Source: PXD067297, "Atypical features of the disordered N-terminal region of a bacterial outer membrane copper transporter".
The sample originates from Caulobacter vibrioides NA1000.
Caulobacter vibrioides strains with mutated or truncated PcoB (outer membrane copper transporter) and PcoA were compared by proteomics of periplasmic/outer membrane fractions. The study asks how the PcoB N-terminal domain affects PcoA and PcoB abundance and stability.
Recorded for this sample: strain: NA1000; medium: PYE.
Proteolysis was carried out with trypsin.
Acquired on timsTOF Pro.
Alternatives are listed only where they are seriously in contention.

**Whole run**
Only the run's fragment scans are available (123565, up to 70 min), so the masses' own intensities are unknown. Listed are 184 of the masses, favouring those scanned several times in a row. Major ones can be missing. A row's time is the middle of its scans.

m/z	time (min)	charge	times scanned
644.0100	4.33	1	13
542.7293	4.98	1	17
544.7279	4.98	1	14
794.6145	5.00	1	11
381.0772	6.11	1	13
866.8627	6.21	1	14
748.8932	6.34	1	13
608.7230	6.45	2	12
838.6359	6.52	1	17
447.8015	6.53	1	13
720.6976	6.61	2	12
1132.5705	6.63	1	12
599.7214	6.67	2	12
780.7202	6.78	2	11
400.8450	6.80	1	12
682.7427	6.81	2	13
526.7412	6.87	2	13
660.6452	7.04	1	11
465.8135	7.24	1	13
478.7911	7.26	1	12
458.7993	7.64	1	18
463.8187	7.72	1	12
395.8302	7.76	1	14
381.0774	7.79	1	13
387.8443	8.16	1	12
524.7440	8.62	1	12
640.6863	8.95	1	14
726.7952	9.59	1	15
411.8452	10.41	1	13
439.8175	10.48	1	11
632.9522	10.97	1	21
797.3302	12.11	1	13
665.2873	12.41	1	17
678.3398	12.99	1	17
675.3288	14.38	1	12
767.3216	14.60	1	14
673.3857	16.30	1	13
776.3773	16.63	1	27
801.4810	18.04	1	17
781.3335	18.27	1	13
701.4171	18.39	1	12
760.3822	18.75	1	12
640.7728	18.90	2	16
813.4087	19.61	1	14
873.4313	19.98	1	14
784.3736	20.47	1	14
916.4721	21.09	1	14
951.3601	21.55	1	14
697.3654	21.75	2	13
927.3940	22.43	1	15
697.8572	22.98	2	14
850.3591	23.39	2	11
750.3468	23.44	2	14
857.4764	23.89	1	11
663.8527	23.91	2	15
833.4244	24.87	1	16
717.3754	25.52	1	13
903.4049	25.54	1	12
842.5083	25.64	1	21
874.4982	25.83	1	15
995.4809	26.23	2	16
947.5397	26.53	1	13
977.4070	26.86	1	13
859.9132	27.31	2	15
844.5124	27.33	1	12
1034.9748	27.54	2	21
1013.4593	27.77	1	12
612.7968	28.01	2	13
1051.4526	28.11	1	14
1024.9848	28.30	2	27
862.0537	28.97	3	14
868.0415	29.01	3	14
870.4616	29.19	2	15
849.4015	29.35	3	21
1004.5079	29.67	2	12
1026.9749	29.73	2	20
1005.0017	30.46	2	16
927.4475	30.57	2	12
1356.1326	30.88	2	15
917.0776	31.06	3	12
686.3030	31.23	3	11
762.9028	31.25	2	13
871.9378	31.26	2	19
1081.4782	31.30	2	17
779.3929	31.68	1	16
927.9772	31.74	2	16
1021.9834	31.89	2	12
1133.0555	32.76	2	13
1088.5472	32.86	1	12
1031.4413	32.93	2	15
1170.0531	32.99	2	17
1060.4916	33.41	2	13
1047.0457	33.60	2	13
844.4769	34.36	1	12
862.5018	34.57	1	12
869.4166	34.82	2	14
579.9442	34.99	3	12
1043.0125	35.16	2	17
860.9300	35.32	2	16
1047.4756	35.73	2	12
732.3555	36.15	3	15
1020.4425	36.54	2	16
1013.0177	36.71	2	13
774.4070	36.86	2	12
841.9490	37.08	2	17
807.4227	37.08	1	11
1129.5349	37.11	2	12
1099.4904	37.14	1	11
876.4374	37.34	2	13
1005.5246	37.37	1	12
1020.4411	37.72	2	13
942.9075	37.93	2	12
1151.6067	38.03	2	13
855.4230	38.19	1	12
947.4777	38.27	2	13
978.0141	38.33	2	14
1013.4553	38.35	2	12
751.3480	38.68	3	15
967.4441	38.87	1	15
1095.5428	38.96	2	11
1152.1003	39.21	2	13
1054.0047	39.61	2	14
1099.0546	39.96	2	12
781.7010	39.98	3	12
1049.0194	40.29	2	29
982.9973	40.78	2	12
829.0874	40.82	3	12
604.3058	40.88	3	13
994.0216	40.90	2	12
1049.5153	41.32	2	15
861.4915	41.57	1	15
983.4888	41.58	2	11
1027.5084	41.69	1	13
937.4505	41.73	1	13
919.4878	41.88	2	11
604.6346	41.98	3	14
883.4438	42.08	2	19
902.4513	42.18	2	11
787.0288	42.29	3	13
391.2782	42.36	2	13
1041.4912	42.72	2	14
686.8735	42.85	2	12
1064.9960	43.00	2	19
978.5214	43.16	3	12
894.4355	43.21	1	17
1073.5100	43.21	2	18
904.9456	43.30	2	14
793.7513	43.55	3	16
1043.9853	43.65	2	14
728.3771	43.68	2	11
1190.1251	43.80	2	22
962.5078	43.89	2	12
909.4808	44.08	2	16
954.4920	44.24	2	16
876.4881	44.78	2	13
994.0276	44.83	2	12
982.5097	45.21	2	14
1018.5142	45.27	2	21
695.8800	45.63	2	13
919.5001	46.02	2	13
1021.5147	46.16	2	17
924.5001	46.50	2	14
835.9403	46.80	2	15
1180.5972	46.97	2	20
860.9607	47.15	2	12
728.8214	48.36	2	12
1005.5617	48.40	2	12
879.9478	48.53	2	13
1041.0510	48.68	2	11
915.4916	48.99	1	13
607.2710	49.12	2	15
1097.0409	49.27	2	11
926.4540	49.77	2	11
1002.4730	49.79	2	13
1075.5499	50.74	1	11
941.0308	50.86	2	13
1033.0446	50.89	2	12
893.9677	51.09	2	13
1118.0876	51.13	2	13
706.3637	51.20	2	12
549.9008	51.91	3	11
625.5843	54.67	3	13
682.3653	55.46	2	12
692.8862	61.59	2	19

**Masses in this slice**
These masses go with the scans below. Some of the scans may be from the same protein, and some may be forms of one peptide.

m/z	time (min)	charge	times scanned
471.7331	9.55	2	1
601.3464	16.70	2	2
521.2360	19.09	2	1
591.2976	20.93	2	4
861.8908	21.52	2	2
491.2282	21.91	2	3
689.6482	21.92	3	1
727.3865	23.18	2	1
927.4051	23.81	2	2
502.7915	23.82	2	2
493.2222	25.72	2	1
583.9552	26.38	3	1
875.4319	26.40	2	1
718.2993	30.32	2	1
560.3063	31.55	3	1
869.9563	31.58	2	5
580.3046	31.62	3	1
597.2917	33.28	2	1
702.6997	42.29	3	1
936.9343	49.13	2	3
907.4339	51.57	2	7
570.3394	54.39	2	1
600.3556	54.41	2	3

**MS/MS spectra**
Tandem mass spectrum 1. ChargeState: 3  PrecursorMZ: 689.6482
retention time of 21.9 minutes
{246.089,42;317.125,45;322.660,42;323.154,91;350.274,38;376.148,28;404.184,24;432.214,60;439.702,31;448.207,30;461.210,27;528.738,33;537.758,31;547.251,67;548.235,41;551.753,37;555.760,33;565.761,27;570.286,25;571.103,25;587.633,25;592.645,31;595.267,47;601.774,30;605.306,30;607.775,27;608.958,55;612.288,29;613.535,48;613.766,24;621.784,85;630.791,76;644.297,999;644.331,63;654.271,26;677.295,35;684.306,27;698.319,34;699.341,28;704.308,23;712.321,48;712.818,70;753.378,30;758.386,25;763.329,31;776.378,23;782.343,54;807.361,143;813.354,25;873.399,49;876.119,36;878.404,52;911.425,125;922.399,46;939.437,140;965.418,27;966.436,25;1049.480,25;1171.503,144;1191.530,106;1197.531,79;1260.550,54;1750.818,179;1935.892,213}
Ion assignments: 432.214 [y(4)] | 547.251 [y(5)] | 644.297 [y(6)] | 322.660 [y(6)++] | 807.361 [y(7)] | 404.184 [y(7)++] | 878.404 [y(8)] | 439.702 [y(8)++] | 965.418 [y(9)] | 1750.818 [y(16)] | 911.425 [y(17)++] | 1935.892 [y(18)] | 246.089 [b(2)] | 317.125 [b(3)] | 939.437 [b(9)] | 551.753 [b(10)++] | 595.267 [b(11)++] | 1260.550 [b(12)] | 630.791 [b(12)++] | 712.321 [b(13)++] | 922.399 [b(9)-NH3] | 461.210 [b(9)-H2O++] | 1171.503 [b(11)-H2O] | 621.784 [b(12)-H2O++] | 376.148 [YPD internal] | 712.818 [b(13)++ iso1]
Shortlist: {"MNAPAKPNDYSAYPDAEGR": "almost certain"}
Protein: Tryptophan synthase beta chain (trpB, P12290)

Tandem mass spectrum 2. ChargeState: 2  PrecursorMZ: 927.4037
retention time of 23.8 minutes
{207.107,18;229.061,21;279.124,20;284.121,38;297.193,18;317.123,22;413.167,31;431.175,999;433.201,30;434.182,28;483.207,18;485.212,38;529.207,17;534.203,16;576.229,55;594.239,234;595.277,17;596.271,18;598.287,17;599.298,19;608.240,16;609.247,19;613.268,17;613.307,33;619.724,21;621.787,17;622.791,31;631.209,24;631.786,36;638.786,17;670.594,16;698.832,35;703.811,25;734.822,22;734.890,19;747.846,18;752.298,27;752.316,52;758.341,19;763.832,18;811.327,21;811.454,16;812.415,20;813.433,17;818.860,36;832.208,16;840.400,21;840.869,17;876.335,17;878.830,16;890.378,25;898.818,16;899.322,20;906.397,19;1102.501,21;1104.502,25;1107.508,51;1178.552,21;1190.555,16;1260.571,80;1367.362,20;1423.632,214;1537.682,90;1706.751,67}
Compared with scan 1, the neutral mass is about 213.13 Da lighter. Recurring here: scan 1's b(3), b(11)++ and b(12). Shifted by that mass: that scan's y(6) to 431.175 (y(4) here), y(7) to 594.239 (y(5) here), y(16) to 1537.682 (y(14) here).
Ion assignments: 431.175 [y(4)] | 594.239 [y(5)] | 752.316 [y(7)] | 1537.682 [y(14)] | 317.123 [b(3)] | 485.212 [b(5)] | 613.307 [b(6)] | 1102.501 [b(10)] | 595.277 [b(11)++] | 1260.571 [b(12)] | 1423.632 [b(13)] | 1706.751 [b(16)] | 413.167 [y(4)-H2O] | 576.229 [y(5)-H2O] | 229.061 [b(2)-NH3] | 621.787 [b(12)-H2O++] | 703.811 [b(13)-NH3++] | 297.193 [PAK internal]
Shortlist: {"MNAPAKPNDYSAYPDAE": "almost certain"}
Protein: Tryptophan synthase beta chain (trpB, P12290)

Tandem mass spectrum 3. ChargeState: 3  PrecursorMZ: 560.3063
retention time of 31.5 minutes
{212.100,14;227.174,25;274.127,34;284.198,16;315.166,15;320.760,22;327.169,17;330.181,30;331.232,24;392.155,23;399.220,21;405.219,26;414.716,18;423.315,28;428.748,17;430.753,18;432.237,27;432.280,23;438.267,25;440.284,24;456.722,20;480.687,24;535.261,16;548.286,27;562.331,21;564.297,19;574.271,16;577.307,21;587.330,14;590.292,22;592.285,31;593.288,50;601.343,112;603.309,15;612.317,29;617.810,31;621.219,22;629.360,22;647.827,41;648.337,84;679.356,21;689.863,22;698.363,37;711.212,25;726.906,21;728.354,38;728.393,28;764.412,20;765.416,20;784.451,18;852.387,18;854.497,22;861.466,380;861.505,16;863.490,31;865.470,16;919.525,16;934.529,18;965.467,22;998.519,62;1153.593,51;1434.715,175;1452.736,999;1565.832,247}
Ion assignments: 601.343 [y(5)] | 764.412 [y(6)] | 861.466 [y(7)] | 998.519 [y(8)] | 548.286 [y(9)++] | 612.317 [y(11)++] | 647.827 [y(12)++] | 698.363 [y(13)++] | 1452.736 [y(14)] | 1565.832 [y(15)] | 227.174 [b(2)] | 284.198 [b(3)] | 689.863 [y(13)-NH3++] | 1434.715 [y(14)-H2O] | 438.267 [b(5)-H2O] | 330.181 [VMV internal] | 592.285 [PHPYP internal] | 765.416 [y(6) iso1]
Shortlist: {"LIGTAAGPHPYPVMVR": "almost certain"}
Protein: Tryptophan synthase beta chain (trpB, P12290)

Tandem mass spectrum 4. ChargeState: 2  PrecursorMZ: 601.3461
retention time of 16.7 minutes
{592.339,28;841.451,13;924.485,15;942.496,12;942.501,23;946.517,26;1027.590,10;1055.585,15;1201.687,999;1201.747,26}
Ion assignments: 946.517 [y(10)] | 841.451 [b(9)] | 942.501 [b(10)] | 1055.585 [b(11)] | 924.485 [b(10)-H2O] | 1027.590 [a(11)] | 592.339 [precursor-H2O++] | 1201.687 [precursor]
Shortlist: {"VRPVSSGTGTLK": "highly likely"}
Protein: Tryptophan synthase beta chain (trpB, P12290)

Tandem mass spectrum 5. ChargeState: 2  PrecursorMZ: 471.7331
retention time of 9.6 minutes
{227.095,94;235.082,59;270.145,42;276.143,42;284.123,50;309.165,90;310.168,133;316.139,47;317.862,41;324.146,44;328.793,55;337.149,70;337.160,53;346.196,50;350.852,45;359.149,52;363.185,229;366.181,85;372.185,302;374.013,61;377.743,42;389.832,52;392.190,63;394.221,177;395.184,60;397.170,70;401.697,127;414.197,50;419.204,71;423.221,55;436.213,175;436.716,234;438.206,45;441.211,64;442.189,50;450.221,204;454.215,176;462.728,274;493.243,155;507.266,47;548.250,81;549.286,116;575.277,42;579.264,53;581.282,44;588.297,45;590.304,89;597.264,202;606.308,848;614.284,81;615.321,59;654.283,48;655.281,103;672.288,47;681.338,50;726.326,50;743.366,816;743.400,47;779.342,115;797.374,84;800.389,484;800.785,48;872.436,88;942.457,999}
Ion assignments: 363.185 [y(3)] | 450.221 [y(4)] | 549.286 [y(5)] | 606.308 [y(6)] | 743.366 [y(7)] | 372.185 [y(7)++] | 800.389 [y(8)] | 436.213 [y(9)++] | 337.160 [b(4)] | 493.243 [b(6)] | 681.338 [b(8)] | 588.297 [y(6)-H2O] | 392.190 [y(8)-NH3++] | 309.165 [a(4)] | 462.728 [precursor-H2O++] | 942.457 [precursor]
Shortlist: {"AAGHGVSTDK": "almost certain"}
Protein: Tryptophan synthase beta chain (trpB, P12290)

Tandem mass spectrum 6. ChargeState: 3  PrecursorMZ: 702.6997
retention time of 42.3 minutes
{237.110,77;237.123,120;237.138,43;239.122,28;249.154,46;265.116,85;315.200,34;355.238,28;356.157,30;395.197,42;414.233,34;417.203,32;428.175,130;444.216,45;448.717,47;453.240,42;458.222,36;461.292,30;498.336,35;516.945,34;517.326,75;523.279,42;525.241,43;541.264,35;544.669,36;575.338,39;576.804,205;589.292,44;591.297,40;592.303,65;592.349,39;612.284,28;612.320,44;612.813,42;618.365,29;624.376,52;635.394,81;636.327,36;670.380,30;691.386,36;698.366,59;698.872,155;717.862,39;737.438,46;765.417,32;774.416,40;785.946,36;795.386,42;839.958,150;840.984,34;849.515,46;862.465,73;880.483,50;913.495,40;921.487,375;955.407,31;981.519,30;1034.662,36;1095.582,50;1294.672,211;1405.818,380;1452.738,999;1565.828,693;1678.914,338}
Against scan 3, this peptide measures about 427.18 Da heavier. The peaks in common include scan 3's y(11)++, y(13)++, y(14) and y(15).
Ion assignments: 1095.582 [y(9)] | 576.804 [y(10)++] | 612.320 [y(11)++] | 1294.672 [y(12)] | 698.366 [y(13)++] | 1452.738 [y(14)] | 1565.828 [y(15)] | 1678.914 [y(16)] | 839.958 [y(16)++] | 921.487 [y(17)++] | 265.116 [b(2)] | 428.175 [b(3)] | 541.264 [b(4)] | 717.862 [y(14)-H2O++] | 774.416 [y(15)-H2O++] | 636.327 [b(5)-H2O] | 237.123 [a(2)]
Shortlist: {"TYYLIGTAAGPHPYPVMVR": "almost certain"}
Protein: Tryptophan synthase beta chain (trpB, P12290)

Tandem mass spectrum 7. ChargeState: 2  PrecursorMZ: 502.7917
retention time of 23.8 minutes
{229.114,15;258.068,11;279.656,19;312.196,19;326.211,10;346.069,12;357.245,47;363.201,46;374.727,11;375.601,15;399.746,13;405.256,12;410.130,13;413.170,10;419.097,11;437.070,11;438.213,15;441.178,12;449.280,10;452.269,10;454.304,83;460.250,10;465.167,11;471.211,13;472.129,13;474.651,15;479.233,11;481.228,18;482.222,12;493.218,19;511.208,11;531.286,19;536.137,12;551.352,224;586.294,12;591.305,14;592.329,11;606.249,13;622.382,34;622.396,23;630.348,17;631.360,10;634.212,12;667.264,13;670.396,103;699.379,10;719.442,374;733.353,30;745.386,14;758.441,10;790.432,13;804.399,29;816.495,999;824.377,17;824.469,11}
Ion assignments: 357.245 [y(3)] | 454.304 [y(4)] | 551.352 [y(5)] | 622.396 [y(6)] | 719.442 [y(7)] | 816.495 [y(8)] | 452.269 [y(9)++] | 745.386 [b(8)] | 363.201 [PPAP internal]
Shortlist: {"TSPPAPPPLK": "almost certain"}
Protein: D,D-heptose 1,7-bisphosphate phosphatase (CCNA_03731, A0A0H3CCB7)

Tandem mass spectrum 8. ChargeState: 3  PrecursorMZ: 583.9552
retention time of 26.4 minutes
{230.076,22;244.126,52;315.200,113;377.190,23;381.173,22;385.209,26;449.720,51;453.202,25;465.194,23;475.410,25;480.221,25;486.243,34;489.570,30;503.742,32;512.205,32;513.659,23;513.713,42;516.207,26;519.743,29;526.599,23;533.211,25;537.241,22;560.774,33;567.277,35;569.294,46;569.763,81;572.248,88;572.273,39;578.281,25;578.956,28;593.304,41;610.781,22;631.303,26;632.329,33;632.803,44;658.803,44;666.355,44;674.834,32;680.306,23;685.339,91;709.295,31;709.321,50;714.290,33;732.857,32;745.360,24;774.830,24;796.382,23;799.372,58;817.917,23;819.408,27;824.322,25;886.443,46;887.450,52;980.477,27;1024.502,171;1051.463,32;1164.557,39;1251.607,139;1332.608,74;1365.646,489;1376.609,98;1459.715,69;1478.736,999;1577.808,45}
Ion assignments: 315.200 [y(3)] | 666.355 [y(6)] | 886.443 [y(8)] | 569.763 [y(10)++] | 1251.607 [y(11)] | 1365.646 [y(12)] | 1478.736 [y(13)] | 1577.808 [y(14)] | 817.917 [y(15)++] | 385.209 [b(4)] | 503.742 [y(9)-NH3++] | 709.321 [b(13)-H2O++] | 244.126 [a(3)] | 578.281 [precursor-NH3+++] | 480.221 [NIDH internal] | 887.450 [y(8) iso1]
Shortlist: {"DGVLNIDHGYVHDPAK": "almost certain"}
Protein: D,D-heptose 1,7-bisphosphate phosphatase (CCNA_03731, A0A0H3CCB7)

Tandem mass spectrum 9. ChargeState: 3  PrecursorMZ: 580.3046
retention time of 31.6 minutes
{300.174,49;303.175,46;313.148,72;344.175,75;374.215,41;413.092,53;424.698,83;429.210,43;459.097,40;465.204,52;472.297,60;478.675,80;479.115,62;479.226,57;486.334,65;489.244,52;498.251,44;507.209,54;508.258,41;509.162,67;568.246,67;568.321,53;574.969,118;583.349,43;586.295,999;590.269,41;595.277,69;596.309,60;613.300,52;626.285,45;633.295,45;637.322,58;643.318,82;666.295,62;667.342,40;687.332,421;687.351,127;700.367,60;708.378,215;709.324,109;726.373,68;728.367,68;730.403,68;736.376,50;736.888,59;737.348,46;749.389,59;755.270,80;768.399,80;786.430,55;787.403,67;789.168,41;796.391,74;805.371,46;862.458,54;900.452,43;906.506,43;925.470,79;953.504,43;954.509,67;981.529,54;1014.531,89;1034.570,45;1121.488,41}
Ion assignments: 303.175 [y(2)] | 374.215 [y(3)] | 489.244 [y(4)] | 586.295 [y(5)] | 687.351 [y(6)] | 344.175 [y(6)++] | 900.452 [y(8)] | 613.300 [b(7)] | 726.373 [b(8)] | 953.504 [b(10)] | 768.399 [y(7)-H2O] | 508.258 [b(6)-H2O] | 595.277 [b(7)-H2O] | 708.378 [b(8)-H2O] | 1034.570 [b(11)-H2O]
Shortlist: {"GPATAQSLINVTPDAQR": "almost certain"}
Protein: Fructokinase (CCNA_03849, A0A0H3CE85)

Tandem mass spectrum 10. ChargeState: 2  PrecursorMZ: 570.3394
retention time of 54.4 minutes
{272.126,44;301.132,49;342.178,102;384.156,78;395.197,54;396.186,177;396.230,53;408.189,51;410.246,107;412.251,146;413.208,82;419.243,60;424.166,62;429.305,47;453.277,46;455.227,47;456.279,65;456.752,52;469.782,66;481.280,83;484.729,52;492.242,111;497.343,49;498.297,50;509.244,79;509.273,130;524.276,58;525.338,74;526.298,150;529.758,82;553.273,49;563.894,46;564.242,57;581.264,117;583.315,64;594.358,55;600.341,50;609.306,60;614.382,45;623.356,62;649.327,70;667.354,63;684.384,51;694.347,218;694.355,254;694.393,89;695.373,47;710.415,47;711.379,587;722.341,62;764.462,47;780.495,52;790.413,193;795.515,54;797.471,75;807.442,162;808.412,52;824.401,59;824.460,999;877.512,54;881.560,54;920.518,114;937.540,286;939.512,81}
Ion assignments: 429.305 [y(4)] | 614.382 [y(6)] | 342.178 [b(3)] | 413.208 [b(4)] | 526.298 [b(5)] | 583.315 [b(6)] | 711.379 [b(7)] | 824.460 [b(8)] | 937.540 [b(9)] | 395.197 [b(4)-H2O] | 396.186 [b(4)-NH3] | 509.273 [b(5)-NH3] | 694.355 [b(7)-NH3] | 807.442 [b(8)-NH3] | 920.518 [b(9)-NH3] | 498.297 [a(5)] | 412.251 [LGQI internal]
Shortlist: {"INNALGQILLA": "almost certain"}
Protein: Tryptophan synthase beta chain (trpB, P12290)

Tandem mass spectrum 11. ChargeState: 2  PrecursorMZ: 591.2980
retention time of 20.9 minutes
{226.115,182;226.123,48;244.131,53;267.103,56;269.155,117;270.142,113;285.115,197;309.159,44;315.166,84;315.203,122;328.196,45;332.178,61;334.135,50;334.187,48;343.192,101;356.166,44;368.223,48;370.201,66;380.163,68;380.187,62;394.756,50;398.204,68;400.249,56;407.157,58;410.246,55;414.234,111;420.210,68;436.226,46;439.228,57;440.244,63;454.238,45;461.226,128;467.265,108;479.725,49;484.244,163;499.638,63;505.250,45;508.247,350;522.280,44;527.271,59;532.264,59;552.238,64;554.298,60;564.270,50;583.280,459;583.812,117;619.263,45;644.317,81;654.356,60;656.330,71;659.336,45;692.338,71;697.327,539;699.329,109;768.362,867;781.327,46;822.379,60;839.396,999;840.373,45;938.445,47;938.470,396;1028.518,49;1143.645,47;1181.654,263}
Ion assignments: 285.115 [y(2)] | 398.204 [y(3)] | 583.280 [y(5)] | 697.327 [y(6)] | 768.362 [y(7)] | 839.396 [y(8)] | 420.210 [y(8)++] | 938.470 [y(9)] | 244.131 [b(3)] | 343.192 [b(4)] | 414.234 [b(5)] | 656.330 [b(8)] | 380.187 [y(3)-H2O] | 508.247 [y(4)-H2O] | 822.379 [y(8)-NH3] | 461.226 [y(9)-NH3++] | 226.115 [b(3)-H2O] | 467.265 [b(6)-H2O] | 315.203 [a(4)] | 436.226 [GQLH internal]
Shortlist: {"GSVVAANGQLHE": "almost certain"}
Protein: Fructokinase (CCNA_03849, A0A0H3CE85)

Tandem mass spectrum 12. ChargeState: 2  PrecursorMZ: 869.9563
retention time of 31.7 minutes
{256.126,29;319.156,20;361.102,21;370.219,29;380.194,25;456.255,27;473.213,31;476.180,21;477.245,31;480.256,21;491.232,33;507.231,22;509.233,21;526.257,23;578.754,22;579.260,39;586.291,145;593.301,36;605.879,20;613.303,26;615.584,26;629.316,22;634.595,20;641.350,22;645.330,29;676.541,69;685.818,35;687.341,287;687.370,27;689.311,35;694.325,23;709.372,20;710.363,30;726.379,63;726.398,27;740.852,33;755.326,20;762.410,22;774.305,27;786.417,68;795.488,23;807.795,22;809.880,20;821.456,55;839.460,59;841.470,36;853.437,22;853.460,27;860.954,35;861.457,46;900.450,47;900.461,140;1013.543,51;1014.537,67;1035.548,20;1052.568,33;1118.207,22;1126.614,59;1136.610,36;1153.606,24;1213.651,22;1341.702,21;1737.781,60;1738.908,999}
Same neutral mass as scan 9, at another charge and at about the same time. Shared peaks include that scan's b(7), b(8), y(5), y(6) and y(8).
Ion assignments: 586.291 [y(5)] | 687.341 [y(6)] | 786.417 [y(7)] | 900.450 [y(8)] | 1013.543 [y(9)] | 1126.614 [y(10)] | 1213.651 [y(11)] | 1341.702 [y(12)] | 526.257 [b(6)] | 613.303 [b(7)] | 726.379 [b(8)] | 839.460 [b(9)] | 1052.568 [b(11)] | 1153.606 [b(12)] | 380.194 [b(5)-H2O] | 509.233 [b(6)-NH3] | 821.456 [b(9)-H2O] | 1035.548 [b(11)-NH3] | 1136.610 [b(12)-NH3] | 860.954 [precursor-H2O++] | 861.457 [precursor-NH3++] | 1738.908 [precursor]
Shortlist: {"GPATAQSLINVTPDAQR": "almost certain"}
Protein: Fructokinase (CCNA_03849, A0A0H3CE85)

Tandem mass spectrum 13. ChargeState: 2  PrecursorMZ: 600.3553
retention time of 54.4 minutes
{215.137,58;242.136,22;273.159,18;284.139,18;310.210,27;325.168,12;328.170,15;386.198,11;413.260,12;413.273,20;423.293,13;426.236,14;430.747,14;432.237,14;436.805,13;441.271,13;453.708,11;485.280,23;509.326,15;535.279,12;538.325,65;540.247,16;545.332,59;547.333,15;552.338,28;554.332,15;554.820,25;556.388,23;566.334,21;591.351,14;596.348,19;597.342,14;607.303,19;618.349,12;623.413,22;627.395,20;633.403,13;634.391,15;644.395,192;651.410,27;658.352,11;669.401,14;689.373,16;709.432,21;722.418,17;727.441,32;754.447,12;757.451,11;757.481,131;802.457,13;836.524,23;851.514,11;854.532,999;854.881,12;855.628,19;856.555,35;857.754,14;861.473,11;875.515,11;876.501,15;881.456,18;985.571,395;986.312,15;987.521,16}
Ion assignments: 432.237 [y(4)] | 545.332 [y(5)] | 644.395 [y(6)] | 757.481 [y(7)] | 854.532 [y(8)] | 985.571 [y(9)] | 215.137 [b(2)] | 836.524 [y(8)-H2O] | 328.170 [b(3)-H2O] | 591.351 [precursor-H2O++] | 310.210 [PLV internal] | 423.293 [PLVL internal] | 441.271 [LVLD internal] | 538.325 [PLVLD internal] | 651.410 [PLVLDL internal]
Shortlist: {"TLMPLVLDLGK": "almost certain"}
Protein: Tryptophan synthase beta chain (trpB, P12290)

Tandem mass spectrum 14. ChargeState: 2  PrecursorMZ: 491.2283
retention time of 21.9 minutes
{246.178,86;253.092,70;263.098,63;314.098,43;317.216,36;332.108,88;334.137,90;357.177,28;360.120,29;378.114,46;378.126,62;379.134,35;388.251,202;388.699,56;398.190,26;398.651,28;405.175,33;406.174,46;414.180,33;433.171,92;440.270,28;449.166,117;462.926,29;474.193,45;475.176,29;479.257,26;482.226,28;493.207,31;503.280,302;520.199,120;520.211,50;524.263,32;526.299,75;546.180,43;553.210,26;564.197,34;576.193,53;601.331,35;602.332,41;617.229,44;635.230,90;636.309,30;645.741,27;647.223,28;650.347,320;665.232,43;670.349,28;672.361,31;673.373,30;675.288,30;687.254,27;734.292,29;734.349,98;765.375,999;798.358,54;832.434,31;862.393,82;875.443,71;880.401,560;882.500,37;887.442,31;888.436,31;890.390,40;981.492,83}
Ion assignments: 246.178 [y(2)] | 317.216 [y(3)] | 388.251 [y(4)] | 503.280 [y(5)] | 650.347 [y(6)] | 765.375 [y(7)] | 880.401 [y(8)] | 332.108 [b(3)] | 665.232 [b(6)] | 862.393 [y(8)-H2O] | 314.098 [b(3)-H2O] | 576.193 [b(5)-H2O] | 647.223 [b(6)-H2O] | 482.226 [precursor-H2O++] | 334.137 [FDA internal] | 357.177 [DAAV internal] | 378.126 [DDF internal] | 405.175 [FDAA internal] | 449.166 [DFDA internal]
Shortlist: {"TDDFDAAVK": "almost certain"}
Protein: Fructokinase (CCNA_03849, A0A0H3CE85)

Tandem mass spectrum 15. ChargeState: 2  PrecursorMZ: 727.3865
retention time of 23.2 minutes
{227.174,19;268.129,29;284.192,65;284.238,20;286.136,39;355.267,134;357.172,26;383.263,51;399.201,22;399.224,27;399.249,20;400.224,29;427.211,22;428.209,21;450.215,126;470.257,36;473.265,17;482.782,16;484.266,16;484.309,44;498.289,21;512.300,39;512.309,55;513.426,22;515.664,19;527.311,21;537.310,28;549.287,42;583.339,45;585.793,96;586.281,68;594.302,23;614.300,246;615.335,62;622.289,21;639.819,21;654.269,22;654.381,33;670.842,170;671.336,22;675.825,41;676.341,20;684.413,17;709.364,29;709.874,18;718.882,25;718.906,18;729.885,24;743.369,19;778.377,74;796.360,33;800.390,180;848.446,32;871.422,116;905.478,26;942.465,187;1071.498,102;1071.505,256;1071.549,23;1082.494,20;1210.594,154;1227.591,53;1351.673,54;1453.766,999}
Compared with scan 5, this peptide measures about 511.31 Da heavier. The peaks in common include that scan's y(4), y(5), y(7) and y(8).
Ion assignments: 450.215 [y(4)] | 549.287 [y(5)] | 743.369 [y(7)] | 800.390 [y(8)] | 871.422 [y(9)] | 942.465 [y(10)] | 1071.505 [y(11)] | 585.793 [y(12)++] | 1227.591 [y(13)] | 614.300 [y(13)++] | 670.842 [y(14)++] | 227.174 [b(2)] | 284.192 [b(3)] | 383.263 [b(4)] | 512.309 [b(5)] | 583.339 [b(6)] | 654.381 [b(7)] | 848.446 [b(9)] | 905.478 [b(10)] | 427.211 [y(9)-H2O++] | 355.267 [a(4)] | 484.309 [a(5)] | 718.882 [precursor-NH3++] | 1453.766 [precursor] | 399.224 [IGVE internal]
Shortlist: {"LIGVEAAGHGVSTDK": "almost certain"}
Protein: Tryptophan synthase beta chain (trpB, P12290)

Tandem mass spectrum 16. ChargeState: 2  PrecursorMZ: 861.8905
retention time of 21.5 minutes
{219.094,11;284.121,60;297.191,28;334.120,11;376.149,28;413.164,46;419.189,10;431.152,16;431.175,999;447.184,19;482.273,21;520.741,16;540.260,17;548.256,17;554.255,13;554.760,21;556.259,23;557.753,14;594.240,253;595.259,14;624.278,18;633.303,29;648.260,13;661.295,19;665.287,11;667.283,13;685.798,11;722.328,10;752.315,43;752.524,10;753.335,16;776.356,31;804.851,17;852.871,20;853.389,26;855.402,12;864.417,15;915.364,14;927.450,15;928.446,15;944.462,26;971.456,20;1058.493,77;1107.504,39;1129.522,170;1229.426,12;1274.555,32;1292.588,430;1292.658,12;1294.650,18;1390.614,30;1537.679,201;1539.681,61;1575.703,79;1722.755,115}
Compared with scan 2, the neutral mass is about 131.03 Da lighter. Shared peaks include that scan's y(4), y(5), y(7) and y(14). Moved by the same mass: that scan's b(6) to 482.273 (b(5) here), b(10) to 971.456 (b(9) here), b(12) to 1129.522 (b(11) here), b(13) to 1292.588 (b(12) here), b(16) to 1575.703 (b(15) here).
Ion assignments: 219.094 [y(2)] | 334.120 [y(3)] | 431.175 [y(4)] | 594.240 [y(5)] | 665.287 [y(6)] | 752.315 [y(7)] | 915.364 [y(8)] | 1537.679 [y(14)] | 804.851 [y(15)++] | 482.273 [b(5)] | 971.456 [b(9)] | 1058.493 [b(10)] | 1129.522 [b(11)] | 1292.588 [b(12)] | 1575.703 [b(15)] | 413.164 [y(4)-H2O] | 520.741 [b(10)-H2O++] | 556.259 [b(11)-H2O++] | 1274.555 [b(12)-H2O] | 852.871 [precursor-H2O++] | 1722.755 [precursor] | 297.191 [PAK internal] | 376.149 [YPD internal] | 419.189 [SAYP internal] | 447.184 [AYPD internal] | 648.260 [PNDYSA internal]
Shortlist: {"NAPAKPNDYSAYPDAE": "highly likely"}
Protein: Tryptophan synthase beta chain (trpB, P12290)

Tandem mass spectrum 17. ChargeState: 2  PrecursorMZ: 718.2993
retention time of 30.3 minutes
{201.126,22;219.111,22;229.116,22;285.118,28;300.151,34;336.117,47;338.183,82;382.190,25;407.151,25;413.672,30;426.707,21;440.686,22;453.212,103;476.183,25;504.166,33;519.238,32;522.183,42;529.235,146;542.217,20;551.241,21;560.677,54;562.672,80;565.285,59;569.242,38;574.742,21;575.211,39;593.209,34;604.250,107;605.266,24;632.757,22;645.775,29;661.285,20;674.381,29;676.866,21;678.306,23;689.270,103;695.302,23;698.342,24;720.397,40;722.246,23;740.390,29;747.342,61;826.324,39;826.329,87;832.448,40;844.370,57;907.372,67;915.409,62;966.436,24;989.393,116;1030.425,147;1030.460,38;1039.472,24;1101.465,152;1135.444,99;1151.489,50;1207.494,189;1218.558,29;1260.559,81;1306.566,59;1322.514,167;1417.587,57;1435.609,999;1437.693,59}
Ion assignments: 285.118 [y(2)] | 529.235 [y(4)] | 689.270 [y(5)] | 826.329 [y(6)] | 413.672 [y(6)++] | 989.393 [y(7)] | 1207.494 [y(9)] | 604.250 [y(9)++] | 1322.514 [y(10)] | 229.116 [b(2)] | 300.151 [b(3)] | 747.342 [b(6)] | 907.372 [b(7)] | 1151.489 [b(9)] | 201.126 [a(2)] | 1435.609 [precursor] | 542.217 [HC(cam)PF internal]
Shortlist: {"IDAFYHC(cam)PFHE": "highly likely"}
Protein: D,D-heptose 1,7-bisphosphate phosphatase (CCNA_03731, A0A0H3CCB7)

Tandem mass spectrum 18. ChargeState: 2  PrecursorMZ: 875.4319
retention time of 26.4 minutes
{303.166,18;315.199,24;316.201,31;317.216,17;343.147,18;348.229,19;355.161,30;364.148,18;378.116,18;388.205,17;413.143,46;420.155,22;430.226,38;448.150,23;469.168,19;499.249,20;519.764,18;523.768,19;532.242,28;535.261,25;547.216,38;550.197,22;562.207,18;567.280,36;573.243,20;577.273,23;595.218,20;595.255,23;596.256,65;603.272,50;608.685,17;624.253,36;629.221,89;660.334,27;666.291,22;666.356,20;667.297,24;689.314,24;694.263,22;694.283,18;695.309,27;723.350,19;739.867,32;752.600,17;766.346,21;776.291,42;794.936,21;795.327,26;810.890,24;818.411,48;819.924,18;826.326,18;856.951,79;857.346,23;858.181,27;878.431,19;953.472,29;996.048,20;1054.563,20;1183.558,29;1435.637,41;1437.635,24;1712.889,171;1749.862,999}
Ion assignments: 315.199 [y(3)] | 430.226 [y(4)] | 567.280 [y(5)] | 666.356 [y(6)] | 739.867 [y(13)++] | 499.249 [b(5)] | 1183.558 [b(11)] | 1435.637 [b(13)]
Shortlist: {"DGVLNIDHGYVHDPAK": "highly likely"}
Protein: D,D-heptose 1,7-bisphosphate phosphatase (CCNA_03731, A0A0H3CCB7)

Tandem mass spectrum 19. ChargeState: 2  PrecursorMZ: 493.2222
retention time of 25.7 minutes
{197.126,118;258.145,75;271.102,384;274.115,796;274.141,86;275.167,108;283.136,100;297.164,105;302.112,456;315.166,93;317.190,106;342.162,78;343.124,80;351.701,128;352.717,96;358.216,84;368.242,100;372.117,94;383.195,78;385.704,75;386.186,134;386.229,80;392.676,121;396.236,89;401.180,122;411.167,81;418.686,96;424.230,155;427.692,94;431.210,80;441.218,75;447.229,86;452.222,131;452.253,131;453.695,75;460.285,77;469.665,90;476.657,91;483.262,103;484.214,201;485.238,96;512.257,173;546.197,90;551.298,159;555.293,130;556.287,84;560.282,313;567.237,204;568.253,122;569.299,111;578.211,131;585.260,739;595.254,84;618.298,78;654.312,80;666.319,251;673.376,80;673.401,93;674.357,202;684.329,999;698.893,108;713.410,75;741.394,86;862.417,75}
Ion assignments: 271.102 [y(2)] | 484.214 [y(4)] | 585.260 [y(5)] | 684.329 [y(6)] | 302.112 [b(2)] | 401.180 [b(3)] | 666.319 [y(6)-H2O] | 274.115 [a(2)] | 315.166 [VTN internal] | 452.222 [TNVH internal]
Shortlist: {"DWVTNVHD": "highly likely"}
Protein: Tryptophan synthase beta chain (trpB, P12290)

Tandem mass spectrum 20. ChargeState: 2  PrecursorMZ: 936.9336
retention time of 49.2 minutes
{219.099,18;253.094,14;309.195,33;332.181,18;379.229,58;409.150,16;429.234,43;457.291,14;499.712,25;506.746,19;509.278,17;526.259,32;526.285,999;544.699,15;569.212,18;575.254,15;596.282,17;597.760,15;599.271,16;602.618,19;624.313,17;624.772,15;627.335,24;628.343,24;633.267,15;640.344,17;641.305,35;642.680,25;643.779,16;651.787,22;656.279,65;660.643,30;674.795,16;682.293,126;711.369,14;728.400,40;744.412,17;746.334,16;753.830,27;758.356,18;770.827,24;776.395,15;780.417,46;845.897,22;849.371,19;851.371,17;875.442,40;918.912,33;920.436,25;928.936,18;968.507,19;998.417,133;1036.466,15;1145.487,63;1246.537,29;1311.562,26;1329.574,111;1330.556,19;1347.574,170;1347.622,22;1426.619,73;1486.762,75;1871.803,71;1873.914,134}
Ion assignments: 219.099 [y(2)] | 332.181 [y(3)] | 429.234 [y(4)] | 526.285 [y(5)] | 627.335 [y(6)] | 875.442 [y(8)] | 253.094 [b(2)] | 569.212 [b(5)] | 682.293 [b(6)] | 998.417 [b(9)] | 499.712 [b(9)++] | 1145.487 [b(10)] | 1246.537 [b(11)] | 1347.574 [b(12)] | 1329.574 [b(12)-H2O] | 1330.556 [b(12)-NH3] | 1426.619 [b(13)-H2O]
Shortlist: {"HDMNAIGC(cam)VFTTPPLAE": "almost certain"}
Protein: Fructokinase (CCNA_03849, A0A0H3CE85)

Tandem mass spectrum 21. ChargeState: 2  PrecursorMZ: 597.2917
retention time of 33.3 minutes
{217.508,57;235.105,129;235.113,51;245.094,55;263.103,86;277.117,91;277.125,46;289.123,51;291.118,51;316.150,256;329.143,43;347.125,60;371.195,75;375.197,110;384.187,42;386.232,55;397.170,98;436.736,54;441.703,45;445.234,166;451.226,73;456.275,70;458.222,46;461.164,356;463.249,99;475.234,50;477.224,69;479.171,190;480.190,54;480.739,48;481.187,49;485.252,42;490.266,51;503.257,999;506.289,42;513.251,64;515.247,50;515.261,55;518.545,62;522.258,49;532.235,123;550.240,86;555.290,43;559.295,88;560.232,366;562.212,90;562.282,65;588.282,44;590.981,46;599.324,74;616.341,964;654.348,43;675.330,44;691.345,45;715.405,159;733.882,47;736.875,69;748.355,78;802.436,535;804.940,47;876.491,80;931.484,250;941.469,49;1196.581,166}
Ion assignments: 375.197 [y(3)] | 503.257 [y(5)] | 616.341 [y(6)] | 715.405 [y(7)] | 802.436 [y(8)] | 931.484 [y(9)] | 263.103 [b(2)] | 479.171 [b(4)] | 748.355 [b(7)] | 485.252 [y(5)-H2O] | 599.324 [y(6)-NH3] | 245.094 [b(2)-H2O] | 461.164 [b(4)-H2O] | 560.232 [b(5)-H2O] | 235.105 [a(2)] | 588.282 [precursor-H2O++] | 277.117 [FQ(deam) internal] | 316.150 [Q(deam)SV internal] | 329.143 [GAEA internal] | 371.195 [IGAE internal]
Shortlist: {"DFQ(deam)SVIGAEAR": "almost certain"}
Protein: Tryptophan synthase beta chain (trpB, P12290)

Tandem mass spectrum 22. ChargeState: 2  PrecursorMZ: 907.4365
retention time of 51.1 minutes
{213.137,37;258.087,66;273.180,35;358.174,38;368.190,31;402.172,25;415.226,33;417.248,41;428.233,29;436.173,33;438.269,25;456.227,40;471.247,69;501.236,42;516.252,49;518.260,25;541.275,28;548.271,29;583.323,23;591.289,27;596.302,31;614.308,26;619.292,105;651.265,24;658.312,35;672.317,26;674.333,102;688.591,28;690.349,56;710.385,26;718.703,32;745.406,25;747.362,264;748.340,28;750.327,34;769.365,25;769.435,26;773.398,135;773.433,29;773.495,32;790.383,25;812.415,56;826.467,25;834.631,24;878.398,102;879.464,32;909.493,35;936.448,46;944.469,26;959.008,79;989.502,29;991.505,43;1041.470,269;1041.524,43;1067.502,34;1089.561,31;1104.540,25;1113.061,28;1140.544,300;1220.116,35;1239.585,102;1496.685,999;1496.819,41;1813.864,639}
Ion assignments: 518.260 [y(4)] | 690.349 [y(6)] | 747.362 [y(7)] | 878.398 [y(8)] | 1041.470 [y(9)] | 1140.544 [y(10)] | 1239.585 [y(11)] | 1496.685 [y(13)] | 415.226 [b(4)] | 674.333 [b(6)] | 773.398 [b(7)] | 936.448 [b(8)] | 1067.502 [b(9)] | 501.236 [y(4)-NH3] | 745.406 [a(7)] | 1813.864 [precursor] | 456.227 [PC(cam)VV internal] | 619.292 [PC(cam)VVY internal] | 750.327 [PC(cam)VVYM internal]
Shortlist: {"FGLPC(cam)VVYMGATDVER": "almost certain"}
Protein: Tryptophan synthase beta chain (trpB, P12290)

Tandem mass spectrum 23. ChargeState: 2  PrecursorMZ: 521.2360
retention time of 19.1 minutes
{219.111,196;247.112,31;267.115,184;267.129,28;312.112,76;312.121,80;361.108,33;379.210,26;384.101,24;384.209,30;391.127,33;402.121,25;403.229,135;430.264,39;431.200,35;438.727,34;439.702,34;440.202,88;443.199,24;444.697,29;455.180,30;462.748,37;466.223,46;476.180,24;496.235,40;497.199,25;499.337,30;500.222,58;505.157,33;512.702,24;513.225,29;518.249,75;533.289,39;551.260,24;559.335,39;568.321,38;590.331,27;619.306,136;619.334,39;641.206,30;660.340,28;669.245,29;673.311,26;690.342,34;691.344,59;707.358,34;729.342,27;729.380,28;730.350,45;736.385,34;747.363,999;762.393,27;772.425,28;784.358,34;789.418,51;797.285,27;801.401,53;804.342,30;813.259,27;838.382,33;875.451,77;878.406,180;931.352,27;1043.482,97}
Compared with scan 22, this peptide measures about 772.40 Da lighter. Recurring here: that scan's y(4), y(6), y(7) and y(8).
Ion assignments: 403.229 [y(3)] | 518.249 [y(4)] | 619.306 [y(5)] | 690.342 [y(6)] | 747.363 [y(7)] | 878.406 [y(8)] | 439.702 [y(8)++] | 673.311 [y(6)-NH3] | 729.342 [y(7)-H2O] | 267.115 [a(2)]
Shortlist: {"YMGATDVER": "almost certain"}
Protein: Tryptophan synthase beta chain (trpB, P12290)

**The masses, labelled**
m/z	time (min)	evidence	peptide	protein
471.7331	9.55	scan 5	AAGHGVSTDK	trpB
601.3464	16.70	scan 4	VRPVSSGTGTLK	trpB
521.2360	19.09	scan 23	YMGATDVER	trpB
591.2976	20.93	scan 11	GSVVAANGQLHE	Fructokinase (A0A0H3CE85)
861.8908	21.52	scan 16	NAPAKPNDYSAYPDAE	trpB
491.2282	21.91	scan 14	TDDFDAAVK	Fructokinase (A0A0H3CE85)
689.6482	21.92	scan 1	MNAPAKPNDYSAYPDAEGR	trpB
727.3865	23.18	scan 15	LIGVEAAGHGVSTDK	trpB
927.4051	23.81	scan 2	MNAPAKPNDYSAYPDAE	trpB
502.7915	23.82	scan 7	TSPPAPPPLK	D,D-heptose 1,7-bisphosphate phosphatase (A0A0H3CCB7)
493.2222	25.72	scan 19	DWVTNVHD	trpB
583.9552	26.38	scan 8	DGVLNIDHGYVHDPAK	D,D-heptose 1,7-bisphosphate phosphatase (A0A0H3CCB7)
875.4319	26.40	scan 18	DGVLNIDHGYVHDPAK	D,D-heptose 1,7-bisphosphate phosphatase (A0A0H3CCB7)
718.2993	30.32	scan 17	IDAFYHC(cam)PFHE	D,D-heptose 1,7-bisphosphate phosphatase (A0A0H3CCB7)
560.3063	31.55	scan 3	LIGTAAGPHPYPVMVR	trpB
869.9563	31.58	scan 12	GPATAQSLINVTPDAQR	Fructokinase (A0A0H3CE85)
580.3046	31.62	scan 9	GPATAQSLINVTPDAQR	Fructokinase (A0A0H3CE85)
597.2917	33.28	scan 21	DFQ(deam)SVIGAEAR	trpB
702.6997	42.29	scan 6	TYYLIGTAAGPHPYPVMVR	trpB
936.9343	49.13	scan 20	HDMNAIGC(cam)VFTTPPLAE	Fructokinase (A0A0H3CE85)
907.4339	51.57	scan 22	FGLPC(cam)VVYMGATDVER	trpB
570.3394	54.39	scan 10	INNALGQILLA	trpB
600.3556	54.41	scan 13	TLMPLVLDLGK	trpB

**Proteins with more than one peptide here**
- Scans 1, 2, 3, 4, 5, 6, 10, 13, 15, 16, 19, 21, 22 and 23: 14 peptides of Tryptophan synthase beta chain (trpB, P12290). These scans cover residues 1-19, 31-41, 100-110, 138-153, 168-179, 188-225 and 264-278 of its 406 residues.
- Scans 7, 8, 17 and 18: 3 peptides of D,D-heptose 1,7-bisphosphate phosphatase (CCNA_03731, A0A0H3CCB7). These scans cover residues 2-11, 18-33 and 91-101 of its 181 residues.
- Scans 9, 11, 12, 14 and 20: 4 peptides of Fructokinase (CCNA_03849, A0A0H3CE85). These scans cover residues 93-126, 225-233 and 250-261 of its 329 residues.